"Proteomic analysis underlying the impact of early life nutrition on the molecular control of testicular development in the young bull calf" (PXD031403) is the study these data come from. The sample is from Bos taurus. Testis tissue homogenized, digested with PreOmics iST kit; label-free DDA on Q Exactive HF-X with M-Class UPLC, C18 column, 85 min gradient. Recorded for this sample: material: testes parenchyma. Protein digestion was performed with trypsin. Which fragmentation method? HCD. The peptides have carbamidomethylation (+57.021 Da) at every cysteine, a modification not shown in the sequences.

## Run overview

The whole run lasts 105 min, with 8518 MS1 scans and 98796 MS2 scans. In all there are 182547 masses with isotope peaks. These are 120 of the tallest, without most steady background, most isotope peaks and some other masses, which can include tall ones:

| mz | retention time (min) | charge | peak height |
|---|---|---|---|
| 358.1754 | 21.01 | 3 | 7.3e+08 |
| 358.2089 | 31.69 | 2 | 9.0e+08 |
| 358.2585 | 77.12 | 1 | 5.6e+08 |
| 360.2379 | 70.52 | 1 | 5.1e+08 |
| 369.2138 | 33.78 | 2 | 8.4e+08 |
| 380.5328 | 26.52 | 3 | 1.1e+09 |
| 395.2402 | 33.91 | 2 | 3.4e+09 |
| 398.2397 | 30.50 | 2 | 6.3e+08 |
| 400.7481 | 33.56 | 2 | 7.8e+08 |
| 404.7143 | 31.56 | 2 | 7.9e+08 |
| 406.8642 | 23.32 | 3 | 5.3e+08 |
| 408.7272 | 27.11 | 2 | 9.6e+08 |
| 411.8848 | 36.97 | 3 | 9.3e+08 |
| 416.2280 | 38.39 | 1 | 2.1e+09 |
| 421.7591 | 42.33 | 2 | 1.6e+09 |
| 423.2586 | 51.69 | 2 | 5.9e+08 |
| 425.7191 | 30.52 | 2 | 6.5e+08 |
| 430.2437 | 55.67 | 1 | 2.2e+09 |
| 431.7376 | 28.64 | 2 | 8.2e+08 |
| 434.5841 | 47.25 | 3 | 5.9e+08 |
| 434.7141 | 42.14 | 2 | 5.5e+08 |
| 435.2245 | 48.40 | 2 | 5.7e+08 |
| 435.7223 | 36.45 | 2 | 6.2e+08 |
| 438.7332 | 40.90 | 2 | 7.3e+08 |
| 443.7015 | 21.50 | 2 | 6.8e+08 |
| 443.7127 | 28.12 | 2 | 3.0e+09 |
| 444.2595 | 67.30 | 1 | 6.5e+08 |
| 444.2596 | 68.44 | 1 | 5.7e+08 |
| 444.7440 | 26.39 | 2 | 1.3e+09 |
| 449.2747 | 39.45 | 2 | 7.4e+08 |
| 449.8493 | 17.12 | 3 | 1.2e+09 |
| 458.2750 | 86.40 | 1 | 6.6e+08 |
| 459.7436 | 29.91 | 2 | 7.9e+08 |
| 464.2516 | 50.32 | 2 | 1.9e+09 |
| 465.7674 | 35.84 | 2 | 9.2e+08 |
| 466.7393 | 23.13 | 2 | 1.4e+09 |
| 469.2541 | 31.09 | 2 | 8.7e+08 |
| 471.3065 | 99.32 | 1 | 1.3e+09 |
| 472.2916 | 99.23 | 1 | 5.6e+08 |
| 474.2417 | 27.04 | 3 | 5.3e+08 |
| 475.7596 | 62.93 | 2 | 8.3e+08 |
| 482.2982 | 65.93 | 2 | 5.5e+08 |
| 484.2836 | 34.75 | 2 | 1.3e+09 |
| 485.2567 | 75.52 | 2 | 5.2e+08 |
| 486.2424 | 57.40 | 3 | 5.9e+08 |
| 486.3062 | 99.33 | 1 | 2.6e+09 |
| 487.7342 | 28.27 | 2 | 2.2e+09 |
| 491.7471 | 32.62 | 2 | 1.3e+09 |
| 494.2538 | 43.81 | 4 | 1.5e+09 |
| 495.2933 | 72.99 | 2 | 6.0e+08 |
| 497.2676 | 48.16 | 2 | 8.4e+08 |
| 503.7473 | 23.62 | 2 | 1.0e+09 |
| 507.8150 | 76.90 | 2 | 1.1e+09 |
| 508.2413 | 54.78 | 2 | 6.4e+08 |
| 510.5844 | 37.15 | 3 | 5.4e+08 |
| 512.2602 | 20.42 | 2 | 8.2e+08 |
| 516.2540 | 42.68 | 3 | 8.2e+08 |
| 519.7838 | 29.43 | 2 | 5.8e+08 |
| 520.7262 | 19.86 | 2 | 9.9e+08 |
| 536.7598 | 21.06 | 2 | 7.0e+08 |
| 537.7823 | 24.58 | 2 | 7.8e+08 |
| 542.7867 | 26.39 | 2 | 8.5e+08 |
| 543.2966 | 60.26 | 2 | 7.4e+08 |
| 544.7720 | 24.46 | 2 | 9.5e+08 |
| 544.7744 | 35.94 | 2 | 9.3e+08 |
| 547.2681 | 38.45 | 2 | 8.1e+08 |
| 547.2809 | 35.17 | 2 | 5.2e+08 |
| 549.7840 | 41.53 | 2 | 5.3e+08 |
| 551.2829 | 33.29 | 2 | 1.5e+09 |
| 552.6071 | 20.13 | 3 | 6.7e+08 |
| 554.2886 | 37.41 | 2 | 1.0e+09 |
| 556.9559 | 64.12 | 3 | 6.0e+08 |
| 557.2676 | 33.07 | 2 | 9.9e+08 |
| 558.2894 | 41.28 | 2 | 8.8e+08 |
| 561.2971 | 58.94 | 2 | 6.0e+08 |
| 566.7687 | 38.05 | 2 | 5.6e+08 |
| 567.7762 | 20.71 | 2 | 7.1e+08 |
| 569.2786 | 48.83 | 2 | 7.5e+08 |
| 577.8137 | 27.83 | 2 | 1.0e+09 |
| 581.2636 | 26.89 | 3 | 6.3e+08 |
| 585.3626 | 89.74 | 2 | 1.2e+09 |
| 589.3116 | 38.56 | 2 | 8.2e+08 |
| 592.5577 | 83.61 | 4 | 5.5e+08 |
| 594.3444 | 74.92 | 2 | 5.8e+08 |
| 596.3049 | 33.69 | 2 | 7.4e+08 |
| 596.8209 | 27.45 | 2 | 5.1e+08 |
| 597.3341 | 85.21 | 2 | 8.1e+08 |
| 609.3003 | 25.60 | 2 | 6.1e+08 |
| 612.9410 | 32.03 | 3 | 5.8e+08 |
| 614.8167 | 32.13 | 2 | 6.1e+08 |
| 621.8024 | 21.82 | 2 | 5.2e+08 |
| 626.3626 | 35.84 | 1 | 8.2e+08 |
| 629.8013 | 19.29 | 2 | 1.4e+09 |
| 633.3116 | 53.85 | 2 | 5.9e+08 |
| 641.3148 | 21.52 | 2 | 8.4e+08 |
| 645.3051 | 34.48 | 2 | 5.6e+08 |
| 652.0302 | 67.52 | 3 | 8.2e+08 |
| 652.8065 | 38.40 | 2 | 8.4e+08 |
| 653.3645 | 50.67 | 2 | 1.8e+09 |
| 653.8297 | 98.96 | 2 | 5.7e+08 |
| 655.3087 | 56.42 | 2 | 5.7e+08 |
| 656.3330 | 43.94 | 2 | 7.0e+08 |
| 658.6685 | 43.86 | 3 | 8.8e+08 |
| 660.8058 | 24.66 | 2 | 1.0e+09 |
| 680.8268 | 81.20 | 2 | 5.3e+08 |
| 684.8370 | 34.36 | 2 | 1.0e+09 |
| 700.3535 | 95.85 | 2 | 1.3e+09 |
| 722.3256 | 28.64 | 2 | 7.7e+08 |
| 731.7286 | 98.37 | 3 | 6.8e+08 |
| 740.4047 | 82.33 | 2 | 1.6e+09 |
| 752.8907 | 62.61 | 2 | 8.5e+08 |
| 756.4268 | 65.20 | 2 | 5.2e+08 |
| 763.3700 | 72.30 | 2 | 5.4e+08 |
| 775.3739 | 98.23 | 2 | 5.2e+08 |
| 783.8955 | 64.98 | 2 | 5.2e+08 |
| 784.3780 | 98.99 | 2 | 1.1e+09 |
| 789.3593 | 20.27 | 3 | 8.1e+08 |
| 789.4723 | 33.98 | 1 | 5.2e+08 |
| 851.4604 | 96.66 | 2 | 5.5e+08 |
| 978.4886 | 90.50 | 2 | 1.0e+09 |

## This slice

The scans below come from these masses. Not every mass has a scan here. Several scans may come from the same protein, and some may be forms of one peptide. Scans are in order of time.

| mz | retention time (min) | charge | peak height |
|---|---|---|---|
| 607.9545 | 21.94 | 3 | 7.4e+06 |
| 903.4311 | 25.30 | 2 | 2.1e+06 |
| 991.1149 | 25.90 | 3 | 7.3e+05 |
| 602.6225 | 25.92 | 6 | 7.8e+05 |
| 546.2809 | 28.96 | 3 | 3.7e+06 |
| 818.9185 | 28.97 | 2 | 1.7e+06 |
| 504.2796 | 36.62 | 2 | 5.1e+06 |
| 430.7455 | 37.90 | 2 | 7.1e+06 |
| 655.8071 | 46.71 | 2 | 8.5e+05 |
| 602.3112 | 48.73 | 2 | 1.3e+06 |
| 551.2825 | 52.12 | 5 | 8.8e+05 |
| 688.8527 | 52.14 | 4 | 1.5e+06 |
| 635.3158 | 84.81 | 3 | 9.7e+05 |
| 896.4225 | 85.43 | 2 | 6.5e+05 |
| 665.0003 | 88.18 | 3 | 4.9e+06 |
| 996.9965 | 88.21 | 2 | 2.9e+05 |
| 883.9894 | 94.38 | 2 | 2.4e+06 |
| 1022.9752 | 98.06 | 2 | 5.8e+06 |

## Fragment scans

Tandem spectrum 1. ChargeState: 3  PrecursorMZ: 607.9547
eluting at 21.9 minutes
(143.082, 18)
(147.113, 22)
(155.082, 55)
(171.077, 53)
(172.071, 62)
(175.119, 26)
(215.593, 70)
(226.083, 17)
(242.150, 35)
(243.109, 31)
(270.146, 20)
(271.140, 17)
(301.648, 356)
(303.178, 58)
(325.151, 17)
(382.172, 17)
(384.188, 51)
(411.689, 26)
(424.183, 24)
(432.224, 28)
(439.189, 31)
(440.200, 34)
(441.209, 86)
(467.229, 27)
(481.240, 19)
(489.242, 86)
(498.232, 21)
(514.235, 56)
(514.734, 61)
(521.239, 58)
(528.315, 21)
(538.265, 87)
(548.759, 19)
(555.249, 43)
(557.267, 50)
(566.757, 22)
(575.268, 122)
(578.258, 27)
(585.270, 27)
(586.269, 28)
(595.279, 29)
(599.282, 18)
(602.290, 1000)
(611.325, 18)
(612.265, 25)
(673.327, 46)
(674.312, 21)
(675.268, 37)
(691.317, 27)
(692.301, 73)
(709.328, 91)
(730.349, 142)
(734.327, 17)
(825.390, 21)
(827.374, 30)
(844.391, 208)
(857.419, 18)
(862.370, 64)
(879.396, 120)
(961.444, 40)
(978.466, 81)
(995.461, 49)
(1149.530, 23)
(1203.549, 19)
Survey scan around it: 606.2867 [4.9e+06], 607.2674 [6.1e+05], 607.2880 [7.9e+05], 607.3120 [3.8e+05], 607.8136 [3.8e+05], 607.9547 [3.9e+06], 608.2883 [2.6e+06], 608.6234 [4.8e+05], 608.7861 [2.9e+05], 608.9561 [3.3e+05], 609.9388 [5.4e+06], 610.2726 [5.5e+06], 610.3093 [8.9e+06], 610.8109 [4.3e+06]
Assignments: int P[Oxidation]G-28 at 143.082 | b2 at 155.082 | int P[Oxidation]G at 171.077 | int GN at 172.071 | y1 at 175.119 | int NGA at 243.109 | int P[Oxidation]GV at 270.146 | int GNV at 271.140 | y6^2 at 301.648 | y3 at 303.178 | b4 at 325.151 | int PP[Oxidation]GN at 382.172 | int P[Oxidation]GNV at 384.188 | y4 at 432.224 | b5 at 439.189 | int P[Oxidation]GNVG at 441.209 | int PP[Oxidation]GNV at 481.240 | y5 at 489.242 | b6-17 at 521.239 | b6 at 538.265 | y12-17^2 at 548.759 | int P[Oxidation]GNVGN at 555.249 | y12^2 at 557.267 | b7-17 at 578.258 | b7 at 595.279 | y6 at 602.290 | y7 at 673.327 | b8-18 at 691.317 | b8-17 at 692.301 | b8 at 709.328 | y8 at 730.349 | y18-18^2 at 825.390 | y9 at 844.391 | b10-17 at 862.370 | b10 at 879.396 | b11-17 at 961.444 | b11 at 978.466 | b13 at 1149.530 | b14-17 at 1203.549
Possible sequences:
  GPP[Oxidation]GNVGNP[Oxidation]GVNGAP[Oxidation]GEAGR (leaning)

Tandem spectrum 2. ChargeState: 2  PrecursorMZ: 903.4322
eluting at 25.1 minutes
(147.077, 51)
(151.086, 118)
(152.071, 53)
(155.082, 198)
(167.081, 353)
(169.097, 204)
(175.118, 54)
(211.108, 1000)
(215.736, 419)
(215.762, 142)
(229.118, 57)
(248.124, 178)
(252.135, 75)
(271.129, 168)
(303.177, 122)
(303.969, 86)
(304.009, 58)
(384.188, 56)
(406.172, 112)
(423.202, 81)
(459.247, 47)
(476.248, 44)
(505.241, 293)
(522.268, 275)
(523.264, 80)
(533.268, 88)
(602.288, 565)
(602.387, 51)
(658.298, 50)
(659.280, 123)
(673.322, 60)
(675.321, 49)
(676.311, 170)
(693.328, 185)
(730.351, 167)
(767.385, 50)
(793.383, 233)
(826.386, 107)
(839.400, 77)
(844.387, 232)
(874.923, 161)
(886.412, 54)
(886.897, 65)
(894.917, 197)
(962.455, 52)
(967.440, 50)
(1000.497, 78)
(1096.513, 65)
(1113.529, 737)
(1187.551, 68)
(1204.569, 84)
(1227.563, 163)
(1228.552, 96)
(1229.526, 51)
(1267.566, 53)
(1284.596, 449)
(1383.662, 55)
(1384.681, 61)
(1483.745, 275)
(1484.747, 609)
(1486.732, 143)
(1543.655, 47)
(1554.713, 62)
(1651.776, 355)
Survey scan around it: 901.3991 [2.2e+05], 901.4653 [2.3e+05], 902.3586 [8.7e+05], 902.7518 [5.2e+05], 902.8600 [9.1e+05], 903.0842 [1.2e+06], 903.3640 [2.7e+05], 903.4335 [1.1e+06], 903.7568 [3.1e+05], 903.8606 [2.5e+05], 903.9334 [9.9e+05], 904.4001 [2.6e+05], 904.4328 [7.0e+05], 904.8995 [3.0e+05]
Assignments: b2 at 155.082 | y1 at 175.118 | b3 at 252.135 | y3 at 303.177 | int VGNP[Oxidation] at 384.188 | b5-17 at 406.172 | b5 at 423.202 | b6-17 at 505.241 | b6 at 522.268 | y6 at 602.288 | y7 at 673.322 | b8-18 at 675.321 | b8-17 at 676.311 | b8 at 693.328 | y8 at 730.351 | y18^2 at 826.386 | y9 at 844.387 | y19^2 at 874.923 | precursor-17^2 at 894.917 | b11 at 962.455 | y11 at 1000.497 | y12-17 at 1096.513 | y12 at 1113.529 | b14-17 at 1187.551 | b14 at 1204.569 | y13 at 1227.563 | y14-17 at 1267.566 | y14 at 1284.596 | y15 at 1383.662 | y17 at 1554.713 | y18 at 1651.776
Possible sequences:
  GPPGNVGNP[Oxidation]GVNGAP[Oxidation]GEAGR (leaning)

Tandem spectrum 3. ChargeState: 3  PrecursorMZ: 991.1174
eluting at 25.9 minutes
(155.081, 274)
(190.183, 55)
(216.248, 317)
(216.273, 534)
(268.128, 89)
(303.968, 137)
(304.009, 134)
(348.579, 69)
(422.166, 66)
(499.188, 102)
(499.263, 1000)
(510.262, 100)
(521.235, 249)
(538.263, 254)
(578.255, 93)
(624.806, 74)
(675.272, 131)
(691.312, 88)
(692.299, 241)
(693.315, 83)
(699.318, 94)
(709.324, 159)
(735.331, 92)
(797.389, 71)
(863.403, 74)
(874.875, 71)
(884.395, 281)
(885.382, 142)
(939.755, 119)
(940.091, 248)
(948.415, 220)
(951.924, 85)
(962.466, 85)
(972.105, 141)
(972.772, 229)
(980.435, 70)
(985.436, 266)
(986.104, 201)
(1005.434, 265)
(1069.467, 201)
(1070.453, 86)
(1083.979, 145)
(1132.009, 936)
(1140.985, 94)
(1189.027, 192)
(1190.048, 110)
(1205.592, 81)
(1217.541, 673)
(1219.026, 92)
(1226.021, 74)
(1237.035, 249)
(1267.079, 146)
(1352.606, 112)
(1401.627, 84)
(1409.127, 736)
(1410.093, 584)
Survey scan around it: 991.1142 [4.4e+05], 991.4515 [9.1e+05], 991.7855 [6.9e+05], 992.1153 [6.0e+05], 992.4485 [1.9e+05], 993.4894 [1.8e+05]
Assignments: b2 at 155.081 | b3 at 268.128 | b5-17 at 422.166 | y5 at 499.263 | b6-17 at 521.235 | b6 at 538.263 | b7-17 at 578.255 | b8-18 at 691.312 | b8-17 at 692.299 | y14^2 at 699.318 | b8 at 709.324 | b10 at 863.403 | y18^2 at 884.395 | y30^3 at 939.755 | y30^3 isotope at 940.091 | y20^2 at 948.415 | b21^2 at 951.924 | b11 at 962.466 | y31^3 at 972.105 | b22^2 at 980.435 | precursor-17^3 at 985.436 | y21^2 at 1005.434 | y11 at 1069.467 | y24^2 at 1132.009 | y25^2 at 1189.027 | y26^2 at 1217.541 | b27^2 at 1237.035 | y27^2 at 1267.079 | y29^2 at 1352.606 | y30^2 at 1409.127
Possible sequences:
  GPP[Oxidation]GNVGNPGVNGAP[Oxidation]GEAGRDGNP[Oxidation]GNDGPP[Oxidation]GR (doubtful)

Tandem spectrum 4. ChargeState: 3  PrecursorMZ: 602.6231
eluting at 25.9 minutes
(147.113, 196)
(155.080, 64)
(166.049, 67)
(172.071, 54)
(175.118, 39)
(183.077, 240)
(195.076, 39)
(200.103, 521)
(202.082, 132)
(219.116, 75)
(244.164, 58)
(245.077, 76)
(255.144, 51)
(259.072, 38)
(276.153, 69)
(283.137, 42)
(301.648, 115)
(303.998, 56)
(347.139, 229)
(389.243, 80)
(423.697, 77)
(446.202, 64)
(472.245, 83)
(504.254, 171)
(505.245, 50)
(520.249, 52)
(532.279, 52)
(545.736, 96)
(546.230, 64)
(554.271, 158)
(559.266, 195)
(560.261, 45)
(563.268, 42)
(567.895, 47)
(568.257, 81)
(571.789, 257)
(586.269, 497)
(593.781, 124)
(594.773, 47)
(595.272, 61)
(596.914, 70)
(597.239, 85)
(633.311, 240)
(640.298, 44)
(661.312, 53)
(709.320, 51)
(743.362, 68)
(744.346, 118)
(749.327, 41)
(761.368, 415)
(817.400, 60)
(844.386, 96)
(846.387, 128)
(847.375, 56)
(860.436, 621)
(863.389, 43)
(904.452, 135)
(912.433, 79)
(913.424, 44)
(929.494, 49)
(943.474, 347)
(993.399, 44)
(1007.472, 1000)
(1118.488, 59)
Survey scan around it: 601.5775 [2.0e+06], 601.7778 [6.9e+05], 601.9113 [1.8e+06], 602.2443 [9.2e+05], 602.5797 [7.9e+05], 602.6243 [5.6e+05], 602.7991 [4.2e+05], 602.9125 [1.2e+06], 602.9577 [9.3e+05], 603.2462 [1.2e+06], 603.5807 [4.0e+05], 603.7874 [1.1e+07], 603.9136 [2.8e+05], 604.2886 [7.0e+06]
Assignments: nothing assigned
Possible sequences: unidentified

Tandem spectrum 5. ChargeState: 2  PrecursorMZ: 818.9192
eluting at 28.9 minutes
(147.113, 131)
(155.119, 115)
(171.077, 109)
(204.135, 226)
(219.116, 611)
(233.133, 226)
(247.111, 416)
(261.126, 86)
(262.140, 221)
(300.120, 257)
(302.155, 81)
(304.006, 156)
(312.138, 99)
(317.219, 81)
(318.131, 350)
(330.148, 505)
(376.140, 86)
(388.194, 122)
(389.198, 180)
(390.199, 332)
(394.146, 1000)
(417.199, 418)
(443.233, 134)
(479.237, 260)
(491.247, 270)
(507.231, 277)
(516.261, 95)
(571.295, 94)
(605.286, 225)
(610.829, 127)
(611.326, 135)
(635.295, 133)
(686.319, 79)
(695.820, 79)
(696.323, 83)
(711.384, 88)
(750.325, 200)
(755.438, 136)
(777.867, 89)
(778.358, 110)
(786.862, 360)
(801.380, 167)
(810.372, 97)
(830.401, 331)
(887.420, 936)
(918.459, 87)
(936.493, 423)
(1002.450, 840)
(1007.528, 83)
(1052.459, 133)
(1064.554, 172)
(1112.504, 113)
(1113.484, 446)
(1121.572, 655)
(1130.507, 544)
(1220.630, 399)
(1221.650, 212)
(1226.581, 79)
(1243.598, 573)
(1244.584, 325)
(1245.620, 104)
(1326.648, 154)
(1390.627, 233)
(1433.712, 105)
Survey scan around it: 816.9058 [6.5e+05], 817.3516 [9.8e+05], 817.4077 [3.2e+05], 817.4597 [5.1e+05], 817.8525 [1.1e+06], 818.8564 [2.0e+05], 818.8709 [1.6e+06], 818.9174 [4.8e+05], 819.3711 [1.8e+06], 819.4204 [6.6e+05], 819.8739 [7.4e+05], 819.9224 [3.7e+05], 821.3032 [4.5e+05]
Assignments: y1 at 147.113 | b2-18 at 171.077 | y2 at 204.135 | b3-18 at 300.120 | y3 at 317.219 | b3 at 318.131 | b4 at 417.199 | y12^2 at 610.829 | y12^2 isotope at 611.326 | y6 at 711.384 | y8 at 936.493 | y9 at 1007.528 | y10 at 1064.554 | y11 at 1121.572 | y12 at 1220.630 | b14 at 1433.712
Possible sequences:
  STEVVGGAPQHEQIGK (confident)

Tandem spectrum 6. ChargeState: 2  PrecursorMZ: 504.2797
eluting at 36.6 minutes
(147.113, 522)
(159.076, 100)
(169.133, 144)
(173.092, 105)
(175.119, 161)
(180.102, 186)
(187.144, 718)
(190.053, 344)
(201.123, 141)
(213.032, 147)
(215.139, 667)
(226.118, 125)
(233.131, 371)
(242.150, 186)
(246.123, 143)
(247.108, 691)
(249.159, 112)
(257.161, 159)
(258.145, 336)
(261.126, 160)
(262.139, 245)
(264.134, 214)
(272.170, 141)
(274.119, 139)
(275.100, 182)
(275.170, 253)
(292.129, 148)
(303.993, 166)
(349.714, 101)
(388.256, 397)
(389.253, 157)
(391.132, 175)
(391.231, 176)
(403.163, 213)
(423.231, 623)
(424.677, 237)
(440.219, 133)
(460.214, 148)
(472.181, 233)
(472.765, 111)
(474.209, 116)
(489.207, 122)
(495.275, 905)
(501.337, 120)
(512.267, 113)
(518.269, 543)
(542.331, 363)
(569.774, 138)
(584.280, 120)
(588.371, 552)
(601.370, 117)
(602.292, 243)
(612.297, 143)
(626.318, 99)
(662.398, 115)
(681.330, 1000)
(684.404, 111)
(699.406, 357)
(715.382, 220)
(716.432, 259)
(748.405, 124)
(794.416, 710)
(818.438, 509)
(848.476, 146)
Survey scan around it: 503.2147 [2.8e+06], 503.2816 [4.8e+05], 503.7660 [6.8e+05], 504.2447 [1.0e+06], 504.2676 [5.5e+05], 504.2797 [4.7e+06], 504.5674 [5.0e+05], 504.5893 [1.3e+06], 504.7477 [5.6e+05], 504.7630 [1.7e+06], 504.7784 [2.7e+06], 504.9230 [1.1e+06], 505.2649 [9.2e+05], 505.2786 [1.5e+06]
Assignments: y1 at 147.113 | y2-18 at 257.161 | y2-17 at 258.145 | a2 at 264.134 | b2-18 at 274.119 | b2-17 at 275.100 | y2 at 275.170 | b2 at 292.129 | y6-18^2 at 349.714 | y3 at 388.256 | b3-17 at 403.163 | b4-18 at 489.207 | precursor-18^2 at 495.275 | y4 at 501.337 | y5 at 588.371 | b5-18 at 602.292 | y6-17 at 699.406 | b6-18 at 715.382 | y6 at 716.432
Possible sequences:
  QYQSILQK (confident)

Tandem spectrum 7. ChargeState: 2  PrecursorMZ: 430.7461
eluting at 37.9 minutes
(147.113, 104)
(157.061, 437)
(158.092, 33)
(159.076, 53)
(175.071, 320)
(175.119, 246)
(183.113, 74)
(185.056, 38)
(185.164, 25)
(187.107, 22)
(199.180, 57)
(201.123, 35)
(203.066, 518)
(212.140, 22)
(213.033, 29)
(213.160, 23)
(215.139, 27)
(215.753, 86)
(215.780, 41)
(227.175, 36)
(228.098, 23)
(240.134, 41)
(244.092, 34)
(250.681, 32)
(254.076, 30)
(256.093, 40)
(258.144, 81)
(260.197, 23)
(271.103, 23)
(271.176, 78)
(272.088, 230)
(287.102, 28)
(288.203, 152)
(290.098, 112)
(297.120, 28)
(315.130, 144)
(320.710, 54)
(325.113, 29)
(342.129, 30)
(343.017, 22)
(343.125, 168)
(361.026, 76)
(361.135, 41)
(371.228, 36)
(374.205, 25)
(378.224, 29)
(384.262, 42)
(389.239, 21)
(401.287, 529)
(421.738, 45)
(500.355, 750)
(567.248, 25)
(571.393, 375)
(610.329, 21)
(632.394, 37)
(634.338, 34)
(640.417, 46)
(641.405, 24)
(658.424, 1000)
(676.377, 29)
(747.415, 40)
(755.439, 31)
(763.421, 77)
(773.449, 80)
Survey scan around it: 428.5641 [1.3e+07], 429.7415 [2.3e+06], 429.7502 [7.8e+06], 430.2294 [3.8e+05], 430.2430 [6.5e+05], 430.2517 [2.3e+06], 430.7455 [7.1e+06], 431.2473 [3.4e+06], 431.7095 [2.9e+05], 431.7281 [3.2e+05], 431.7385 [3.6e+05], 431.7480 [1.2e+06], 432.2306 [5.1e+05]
Assignments: y1-17 at 158.092 | int SA at 159.076 | a2 at 175.071 | y1 at 175.119 | b2-18 at 185.056 | int VL-28 at 185.164 | int LL-28 at 199.180 | b2 at 203.066 | int VL at 213.160 | int LL at 227.175 | int SAV-18 at 240.134 | y4^2 at 250.681 | int SAV at 258.144 | y2-17 at 271.176 | b3-18 at 272.088 | y2 at 288.203 | b3 at 290.098 | y6-18^2 at 320.710 | b4-18 at 343.125 | b4 at 361.135 | int SAVL at 371.228 | y7-18^2 at 378.224 | y3-17 at 384.262 | y3 at 401.287 | precursor-18^2 at 421.738 | y4 at 500.355 | y5 at 571.393 | y6-18 at 640.417 | y6 at 658.424 | y7-18 at 755.439 | y7 at 773.449
Possible sequences:
  SDSAVLLR (confident)

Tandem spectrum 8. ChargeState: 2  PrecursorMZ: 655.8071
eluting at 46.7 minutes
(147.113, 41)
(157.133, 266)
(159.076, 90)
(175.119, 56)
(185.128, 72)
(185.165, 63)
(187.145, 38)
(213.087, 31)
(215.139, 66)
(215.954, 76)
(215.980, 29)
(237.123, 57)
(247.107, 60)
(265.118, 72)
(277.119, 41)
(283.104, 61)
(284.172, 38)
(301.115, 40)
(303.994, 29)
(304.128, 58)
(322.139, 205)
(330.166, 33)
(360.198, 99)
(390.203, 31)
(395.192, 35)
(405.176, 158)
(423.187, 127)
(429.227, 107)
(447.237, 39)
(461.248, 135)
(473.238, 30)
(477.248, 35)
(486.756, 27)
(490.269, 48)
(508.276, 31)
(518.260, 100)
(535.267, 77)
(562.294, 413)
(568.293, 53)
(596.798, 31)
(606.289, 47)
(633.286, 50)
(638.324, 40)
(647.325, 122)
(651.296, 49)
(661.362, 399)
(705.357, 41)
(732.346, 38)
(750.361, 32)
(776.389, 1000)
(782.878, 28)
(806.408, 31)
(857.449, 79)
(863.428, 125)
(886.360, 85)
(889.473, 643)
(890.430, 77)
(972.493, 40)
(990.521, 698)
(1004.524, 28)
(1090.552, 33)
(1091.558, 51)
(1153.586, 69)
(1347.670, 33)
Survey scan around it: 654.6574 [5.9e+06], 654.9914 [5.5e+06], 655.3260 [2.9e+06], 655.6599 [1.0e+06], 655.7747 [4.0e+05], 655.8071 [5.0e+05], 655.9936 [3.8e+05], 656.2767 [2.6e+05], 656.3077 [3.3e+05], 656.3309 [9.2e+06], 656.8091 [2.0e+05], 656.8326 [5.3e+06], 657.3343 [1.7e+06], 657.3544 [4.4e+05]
Assignments: y1 at 147.113 | a2 at 159.076 | b3-18 at 283.104 | b3 at 301.115 | y8-17^2 at 395.192 | y5 at 477.248 | y6 at 606.289 | y7 at 705.357 | y8 at 806.408 | y9 at 863.428
Possible sequences:
  EGNFGTVEGAMAK (fairly confident)

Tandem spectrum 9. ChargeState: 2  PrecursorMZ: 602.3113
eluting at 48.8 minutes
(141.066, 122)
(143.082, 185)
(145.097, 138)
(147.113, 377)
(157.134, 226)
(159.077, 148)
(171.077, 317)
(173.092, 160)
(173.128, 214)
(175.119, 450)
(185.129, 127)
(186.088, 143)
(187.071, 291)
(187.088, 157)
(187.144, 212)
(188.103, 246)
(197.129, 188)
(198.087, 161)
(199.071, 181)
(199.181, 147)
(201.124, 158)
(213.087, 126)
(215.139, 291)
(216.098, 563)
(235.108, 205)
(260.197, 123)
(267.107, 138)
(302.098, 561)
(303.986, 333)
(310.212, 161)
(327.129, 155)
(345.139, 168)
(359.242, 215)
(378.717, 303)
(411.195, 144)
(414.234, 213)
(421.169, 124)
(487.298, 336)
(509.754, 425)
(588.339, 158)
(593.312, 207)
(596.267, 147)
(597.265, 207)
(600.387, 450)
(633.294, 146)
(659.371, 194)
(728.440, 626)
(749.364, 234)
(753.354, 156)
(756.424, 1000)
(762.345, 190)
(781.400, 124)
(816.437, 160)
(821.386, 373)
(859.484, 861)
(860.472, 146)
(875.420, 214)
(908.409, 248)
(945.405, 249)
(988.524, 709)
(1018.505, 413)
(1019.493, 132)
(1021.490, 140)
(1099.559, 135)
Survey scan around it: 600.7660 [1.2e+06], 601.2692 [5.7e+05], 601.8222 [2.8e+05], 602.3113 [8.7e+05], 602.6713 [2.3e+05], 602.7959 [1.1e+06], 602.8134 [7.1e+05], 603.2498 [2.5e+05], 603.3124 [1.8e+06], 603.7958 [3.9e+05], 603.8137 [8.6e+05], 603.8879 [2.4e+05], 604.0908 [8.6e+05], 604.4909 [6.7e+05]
Assignments: y1 at 175.119 | a2 at 188.103 | b2-18 at 198.087 | b2-17 at 199.071 | b2 at 216.098 | b3-18 at 327.129 | b3 at 345.139 | y3 at 359.242 | y4 at 487.298 | precursor-18^2 at 593.312 | y5 at 600.387 | y6 at 728.440 | y7 at 859.484 | y8 at 988.524
Possible sequences:
  NTEMQLQAIR (confident)

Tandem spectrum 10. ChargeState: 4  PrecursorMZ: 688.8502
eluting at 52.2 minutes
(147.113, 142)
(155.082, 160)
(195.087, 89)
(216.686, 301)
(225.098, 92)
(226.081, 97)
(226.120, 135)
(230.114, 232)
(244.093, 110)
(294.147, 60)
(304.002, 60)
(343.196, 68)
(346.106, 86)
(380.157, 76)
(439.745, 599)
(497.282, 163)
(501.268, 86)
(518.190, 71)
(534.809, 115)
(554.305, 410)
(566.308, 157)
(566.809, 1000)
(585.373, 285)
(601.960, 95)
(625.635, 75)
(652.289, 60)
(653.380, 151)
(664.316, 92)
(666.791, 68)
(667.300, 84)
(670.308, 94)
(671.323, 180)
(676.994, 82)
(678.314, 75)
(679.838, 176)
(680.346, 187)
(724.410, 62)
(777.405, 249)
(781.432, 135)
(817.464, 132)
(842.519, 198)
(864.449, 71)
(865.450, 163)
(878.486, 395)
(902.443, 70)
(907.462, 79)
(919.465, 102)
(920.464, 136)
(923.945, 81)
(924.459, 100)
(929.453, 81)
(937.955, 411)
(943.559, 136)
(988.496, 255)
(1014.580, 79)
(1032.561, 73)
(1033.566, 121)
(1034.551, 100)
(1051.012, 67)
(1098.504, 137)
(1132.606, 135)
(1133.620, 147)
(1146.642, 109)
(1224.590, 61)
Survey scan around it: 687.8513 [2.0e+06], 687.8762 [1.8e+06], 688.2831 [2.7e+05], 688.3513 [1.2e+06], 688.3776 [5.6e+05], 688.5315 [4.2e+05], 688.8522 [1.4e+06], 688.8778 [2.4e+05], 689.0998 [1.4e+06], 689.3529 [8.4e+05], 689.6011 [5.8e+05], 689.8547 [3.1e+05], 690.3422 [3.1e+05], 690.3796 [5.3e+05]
Assignments: b2 at 195.087 | int GAP at 226.120 | y10^2 at 439.745 | y5 at 497.282 | y6 at 554.305 | b19^3 at 601.960 | b20^3 at 625.635 | y7 at 653.380 | b7 at 664.316 | b22^3 at 676.994 | y8 at 724.410 | b8 at 777.405 | y9 at 781.432 | y10 at 878.486 | b19^2 at 902.443 | b20^2 at 937.955 | y22^2 at 988.496
Possible sequences:
  GHNGLQGLPGLAGHHGDQGAPGAVGPAGPR (fairly confident)

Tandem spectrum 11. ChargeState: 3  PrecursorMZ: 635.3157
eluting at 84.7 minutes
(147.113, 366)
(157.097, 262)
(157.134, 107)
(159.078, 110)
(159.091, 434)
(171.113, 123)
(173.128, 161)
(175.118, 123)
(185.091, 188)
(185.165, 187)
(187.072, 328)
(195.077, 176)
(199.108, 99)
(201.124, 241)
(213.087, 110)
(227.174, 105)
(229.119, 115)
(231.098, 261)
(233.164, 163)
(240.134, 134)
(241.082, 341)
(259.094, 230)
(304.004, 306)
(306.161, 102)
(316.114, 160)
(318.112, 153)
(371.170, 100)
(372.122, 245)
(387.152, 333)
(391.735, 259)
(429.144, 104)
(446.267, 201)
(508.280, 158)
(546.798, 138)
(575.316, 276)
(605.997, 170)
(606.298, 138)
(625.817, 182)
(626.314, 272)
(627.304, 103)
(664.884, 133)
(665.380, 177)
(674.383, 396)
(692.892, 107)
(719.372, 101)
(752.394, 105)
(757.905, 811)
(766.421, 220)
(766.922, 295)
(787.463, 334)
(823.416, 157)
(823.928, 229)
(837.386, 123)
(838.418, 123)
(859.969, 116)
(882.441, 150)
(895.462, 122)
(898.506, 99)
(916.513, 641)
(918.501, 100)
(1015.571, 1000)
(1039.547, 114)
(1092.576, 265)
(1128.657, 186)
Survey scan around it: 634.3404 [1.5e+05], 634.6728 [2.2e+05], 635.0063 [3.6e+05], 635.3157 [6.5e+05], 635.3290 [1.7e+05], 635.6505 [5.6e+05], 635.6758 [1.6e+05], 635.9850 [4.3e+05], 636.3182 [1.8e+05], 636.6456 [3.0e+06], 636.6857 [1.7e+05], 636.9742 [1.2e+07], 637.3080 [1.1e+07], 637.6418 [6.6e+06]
Assignments: y1 at 147.113 | int GE-28 at 159.078 | int GE at 187.072 | int VE-28 at 201.124 | int VE at 229.119 | a2 at 231.098 | b2-18 at 241.082 | b2 at 259.094 | int GEE at 316.114 | int EMG at 318.112 | b3-18 at 372.122 | int GEEA at 387.152 | b4-18 at 429.144 | y4 at 446.267 | y5 at 575.316 | y12^2 at 664.884 | y12^2 isotope at 665.380 | y6 at 674.383 | y14^2 at 757.905 | y7 at 787.463 | y15^2 at 823.416 | y8-18 at 898.506 | y8 at 916.513 | y9 at 1015.571 | y10 at 1128.657
Possible sequences:
  EEMGEEAIVELVENGKK (confident)

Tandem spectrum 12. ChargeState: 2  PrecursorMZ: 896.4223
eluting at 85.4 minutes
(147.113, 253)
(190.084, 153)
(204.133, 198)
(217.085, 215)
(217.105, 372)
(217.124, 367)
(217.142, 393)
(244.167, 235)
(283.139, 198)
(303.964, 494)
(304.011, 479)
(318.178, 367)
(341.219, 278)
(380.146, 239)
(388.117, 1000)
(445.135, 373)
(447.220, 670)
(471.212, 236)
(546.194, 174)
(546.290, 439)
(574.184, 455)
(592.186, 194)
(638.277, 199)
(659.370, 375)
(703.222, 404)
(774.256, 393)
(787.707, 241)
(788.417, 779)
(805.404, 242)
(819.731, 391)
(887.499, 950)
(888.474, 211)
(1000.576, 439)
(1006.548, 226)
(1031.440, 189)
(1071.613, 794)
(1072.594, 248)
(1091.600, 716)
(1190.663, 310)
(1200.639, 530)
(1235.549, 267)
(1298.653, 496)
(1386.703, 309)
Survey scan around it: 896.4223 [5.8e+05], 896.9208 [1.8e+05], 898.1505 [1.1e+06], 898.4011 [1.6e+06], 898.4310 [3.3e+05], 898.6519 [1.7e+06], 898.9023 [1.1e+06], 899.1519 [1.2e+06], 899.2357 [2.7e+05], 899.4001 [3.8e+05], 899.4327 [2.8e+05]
Assignments: y1 at 147.113 | y2 at 204.133 | y3 at 318.178 | b3-18 at 388.117 | b4-18 at 445.135 | y4 at 447.220 | y5 at 546.290 | b5-18 at 574.184 | b5 at 592.186 | y6 at 659.370 | b6-18 at 703.222 | b7-18 at 774.256 | y7 at 788.417 | y8 at 887.499 | y9 at 1000.576 | y10 at 1071.613 | y11 at 1200.639 | y13 at 1386.703
Possible sequences:
  EEM[Oxidation]GEEAIVELVENGK (confident)

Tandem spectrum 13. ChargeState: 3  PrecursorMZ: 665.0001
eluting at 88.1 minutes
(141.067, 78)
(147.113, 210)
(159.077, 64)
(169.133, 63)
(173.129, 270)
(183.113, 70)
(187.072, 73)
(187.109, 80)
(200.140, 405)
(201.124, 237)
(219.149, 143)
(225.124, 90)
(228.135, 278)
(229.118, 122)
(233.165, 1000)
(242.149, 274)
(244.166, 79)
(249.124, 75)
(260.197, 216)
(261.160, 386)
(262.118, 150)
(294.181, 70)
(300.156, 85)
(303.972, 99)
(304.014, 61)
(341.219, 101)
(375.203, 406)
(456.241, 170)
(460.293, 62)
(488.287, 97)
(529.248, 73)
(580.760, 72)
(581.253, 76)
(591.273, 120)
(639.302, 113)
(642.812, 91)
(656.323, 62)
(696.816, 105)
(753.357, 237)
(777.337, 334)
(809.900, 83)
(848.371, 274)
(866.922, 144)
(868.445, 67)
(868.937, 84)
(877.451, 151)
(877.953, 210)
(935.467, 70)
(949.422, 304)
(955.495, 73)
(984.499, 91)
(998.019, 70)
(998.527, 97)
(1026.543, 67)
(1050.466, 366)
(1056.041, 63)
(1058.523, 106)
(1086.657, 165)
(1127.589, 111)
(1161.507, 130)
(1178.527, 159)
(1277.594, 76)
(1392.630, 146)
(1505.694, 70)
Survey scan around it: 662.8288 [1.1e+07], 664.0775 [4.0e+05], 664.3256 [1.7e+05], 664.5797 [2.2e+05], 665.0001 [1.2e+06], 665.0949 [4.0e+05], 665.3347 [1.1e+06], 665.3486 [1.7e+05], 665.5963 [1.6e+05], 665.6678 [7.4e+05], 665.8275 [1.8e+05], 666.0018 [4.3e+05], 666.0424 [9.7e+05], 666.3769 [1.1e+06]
Assignments: y1 at 147.113 | int GE-28 at 159.077 | int GE at 187.072 | int NI-28 at 200.140 | int LD-28 at 201.124 | int NI at 228.135 | int LD at 229.118 | a2 at 233.165 | b2 at 261.160 | int FN at 262.118 | y2 at 294.181 | int NIL at 341.219 | b3 at 375.203 | a4 at 460.293 | b4 at 488.287 | y10-18^2 at 580.760 | y10-17^2 at 581.253 | y4 at 591.273 | y11^2 at 639.302 | y12^2 at 696.816 | y13^2 at 753.357 | y6 at 777.337 | y14^2 at 809.900 | y7 at 848.371 | y15^2 at 866.922 | y8 at 949.422 | y9 at 1050.466 | y10-17 at 1161.507 | y10 at 1178.527 | y11 at 1277.594 | y12 at 1392.630 | y13 at 1505.694
Possible sequences:
  LFNILDVQTTAGECHFK (confident)

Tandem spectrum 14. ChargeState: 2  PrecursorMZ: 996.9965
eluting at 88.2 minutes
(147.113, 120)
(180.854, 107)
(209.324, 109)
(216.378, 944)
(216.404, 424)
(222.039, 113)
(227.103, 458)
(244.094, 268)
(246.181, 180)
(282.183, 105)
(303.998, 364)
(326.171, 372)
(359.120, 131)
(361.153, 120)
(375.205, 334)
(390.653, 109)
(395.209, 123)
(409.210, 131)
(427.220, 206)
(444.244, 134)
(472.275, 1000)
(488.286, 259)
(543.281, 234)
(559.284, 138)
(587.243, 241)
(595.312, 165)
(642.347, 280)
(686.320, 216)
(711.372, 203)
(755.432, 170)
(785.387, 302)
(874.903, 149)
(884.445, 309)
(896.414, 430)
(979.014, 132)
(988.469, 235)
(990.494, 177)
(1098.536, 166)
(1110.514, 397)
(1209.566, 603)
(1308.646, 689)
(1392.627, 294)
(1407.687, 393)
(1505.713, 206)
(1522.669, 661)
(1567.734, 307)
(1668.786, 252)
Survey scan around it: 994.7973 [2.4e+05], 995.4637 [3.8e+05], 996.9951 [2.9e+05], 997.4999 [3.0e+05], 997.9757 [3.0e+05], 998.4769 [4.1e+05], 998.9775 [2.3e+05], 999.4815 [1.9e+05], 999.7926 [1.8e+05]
The same neutral mass as scan 13, in a different charge state and at about the same time. Recurring here: that scan's b3, b4, y1, y12 and y13.
Assignments: y1 at 147.113 | b3 at 375.205 | b4 at 488.286 | y12 at 1392.627 | y13 at 1505.713
Possible sequences:
  LFNILDVQTTAGECHFK (fairly confident)

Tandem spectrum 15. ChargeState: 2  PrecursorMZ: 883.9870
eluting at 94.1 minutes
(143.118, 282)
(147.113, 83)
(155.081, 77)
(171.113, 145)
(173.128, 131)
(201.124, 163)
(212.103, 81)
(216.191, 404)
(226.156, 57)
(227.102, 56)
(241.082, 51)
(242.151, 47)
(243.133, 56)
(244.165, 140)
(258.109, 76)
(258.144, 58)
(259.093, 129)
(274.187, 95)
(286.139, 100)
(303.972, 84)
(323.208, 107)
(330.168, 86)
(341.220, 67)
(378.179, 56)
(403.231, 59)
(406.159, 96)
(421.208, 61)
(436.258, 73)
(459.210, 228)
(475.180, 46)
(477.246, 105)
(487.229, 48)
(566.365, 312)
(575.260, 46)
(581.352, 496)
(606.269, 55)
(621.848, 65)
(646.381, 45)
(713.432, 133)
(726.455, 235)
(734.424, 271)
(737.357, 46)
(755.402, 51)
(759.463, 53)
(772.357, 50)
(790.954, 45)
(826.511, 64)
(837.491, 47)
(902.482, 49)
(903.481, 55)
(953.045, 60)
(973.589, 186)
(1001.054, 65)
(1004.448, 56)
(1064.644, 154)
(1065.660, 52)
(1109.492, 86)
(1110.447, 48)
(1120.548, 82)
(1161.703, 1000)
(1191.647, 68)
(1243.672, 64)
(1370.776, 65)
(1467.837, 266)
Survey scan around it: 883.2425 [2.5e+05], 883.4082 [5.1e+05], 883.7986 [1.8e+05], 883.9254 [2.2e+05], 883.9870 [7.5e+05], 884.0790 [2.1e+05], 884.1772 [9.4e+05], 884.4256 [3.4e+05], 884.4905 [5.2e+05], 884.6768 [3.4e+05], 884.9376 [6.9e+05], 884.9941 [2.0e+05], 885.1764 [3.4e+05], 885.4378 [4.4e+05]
Assignments: y1 at 147.113 | a2 at 173.128 | b2 at 201.124 | y2-17 at 258.144 | b3 at 330.168 | y3 at 403.231 | int EEF at 406.159 | int PPLQ at 436.258 | b4 at 459.210 | y10^2 at 581.352 | b5 at 606.269 | y11-17^2 at 646.381 | y6 at 726.455 | y7-17 at 837.491 | y9 at 1064.644 | y10 at 1161.703
Possible sequences:
  SIEEFPPLQPILQQK (confident)

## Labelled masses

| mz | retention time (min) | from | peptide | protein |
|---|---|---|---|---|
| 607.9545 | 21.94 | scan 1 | GPP[Oxidation]GNVGNP[Oxidation]GVNGAP[Oxidation]GEAGR (uncertain) | COL1A2, if the peptide is right |
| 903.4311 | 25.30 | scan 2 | GPPGNVGNP[Oxidation]GVNGAP[Oxidation]GEAGR (uncertain) | COL1A2, if the peptide is right |
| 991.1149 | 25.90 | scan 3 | GPP[Oxidation]GNVGNPGVNGAP[Oxidation]GEAGRDGNP[Oxidation]GNDGPP[Oxidation]GR (only a guess) | COL1A2, if the peptide is right |
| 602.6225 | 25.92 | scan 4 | no label | - |
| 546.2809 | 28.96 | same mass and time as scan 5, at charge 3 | STEVVGGAPQHEQIGK | ITGA4 |
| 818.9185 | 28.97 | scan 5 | STEVVGGAPQHEQIGK | ITGA4 |
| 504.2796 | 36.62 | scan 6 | QYQSILQK | ITGA4 |
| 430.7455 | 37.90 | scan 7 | SDSAVLLR | ITGA4 |
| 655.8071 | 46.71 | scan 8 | EGNFGTVEGAMAK | PTGES2 |
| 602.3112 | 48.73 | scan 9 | NTEMQLQAIR | CFAP36 |
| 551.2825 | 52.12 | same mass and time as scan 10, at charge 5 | GHNGLQGLPGLAGHHGDQGAPGAVGPAGPR | COL1A2 |
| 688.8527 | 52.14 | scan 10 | GHNGLQGLPGLAGHHGDQGAPGAVGPAGPR | COL1A2 |
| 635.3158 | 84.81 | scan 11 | EEMGEEAIVELVENGKK | MYH9 |
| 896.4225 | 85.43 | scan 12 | EEM[Oxidation]GEEAIVELVENGK | MYH9 |
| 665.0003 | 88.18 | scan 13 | LFNILDVQTTAGECHFK | ITGA4 |
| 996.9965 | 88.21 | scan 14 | LFNILDVQTTAGECHFK | ITGA4 |
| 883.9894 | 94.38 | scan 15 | SIEEFPPLQPILQQK | ITGA4 |
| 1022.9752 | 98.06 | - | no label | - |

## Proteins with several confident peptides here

- Scans 5, 6, 7, 13, 14 and 15: 5 peptides of Integrin subunit alpha 4 (ITGA4, F1MEF6). These scans cover residues 265-280, 455-462, 592-606, 839-855 and 1008-1015 of its 1033 residues.
- Scans 11 and 12: 2 peptides of Myosin-9 (MYH9, F1MQ37). These scans cover residues 48-64 of its 1965 residues.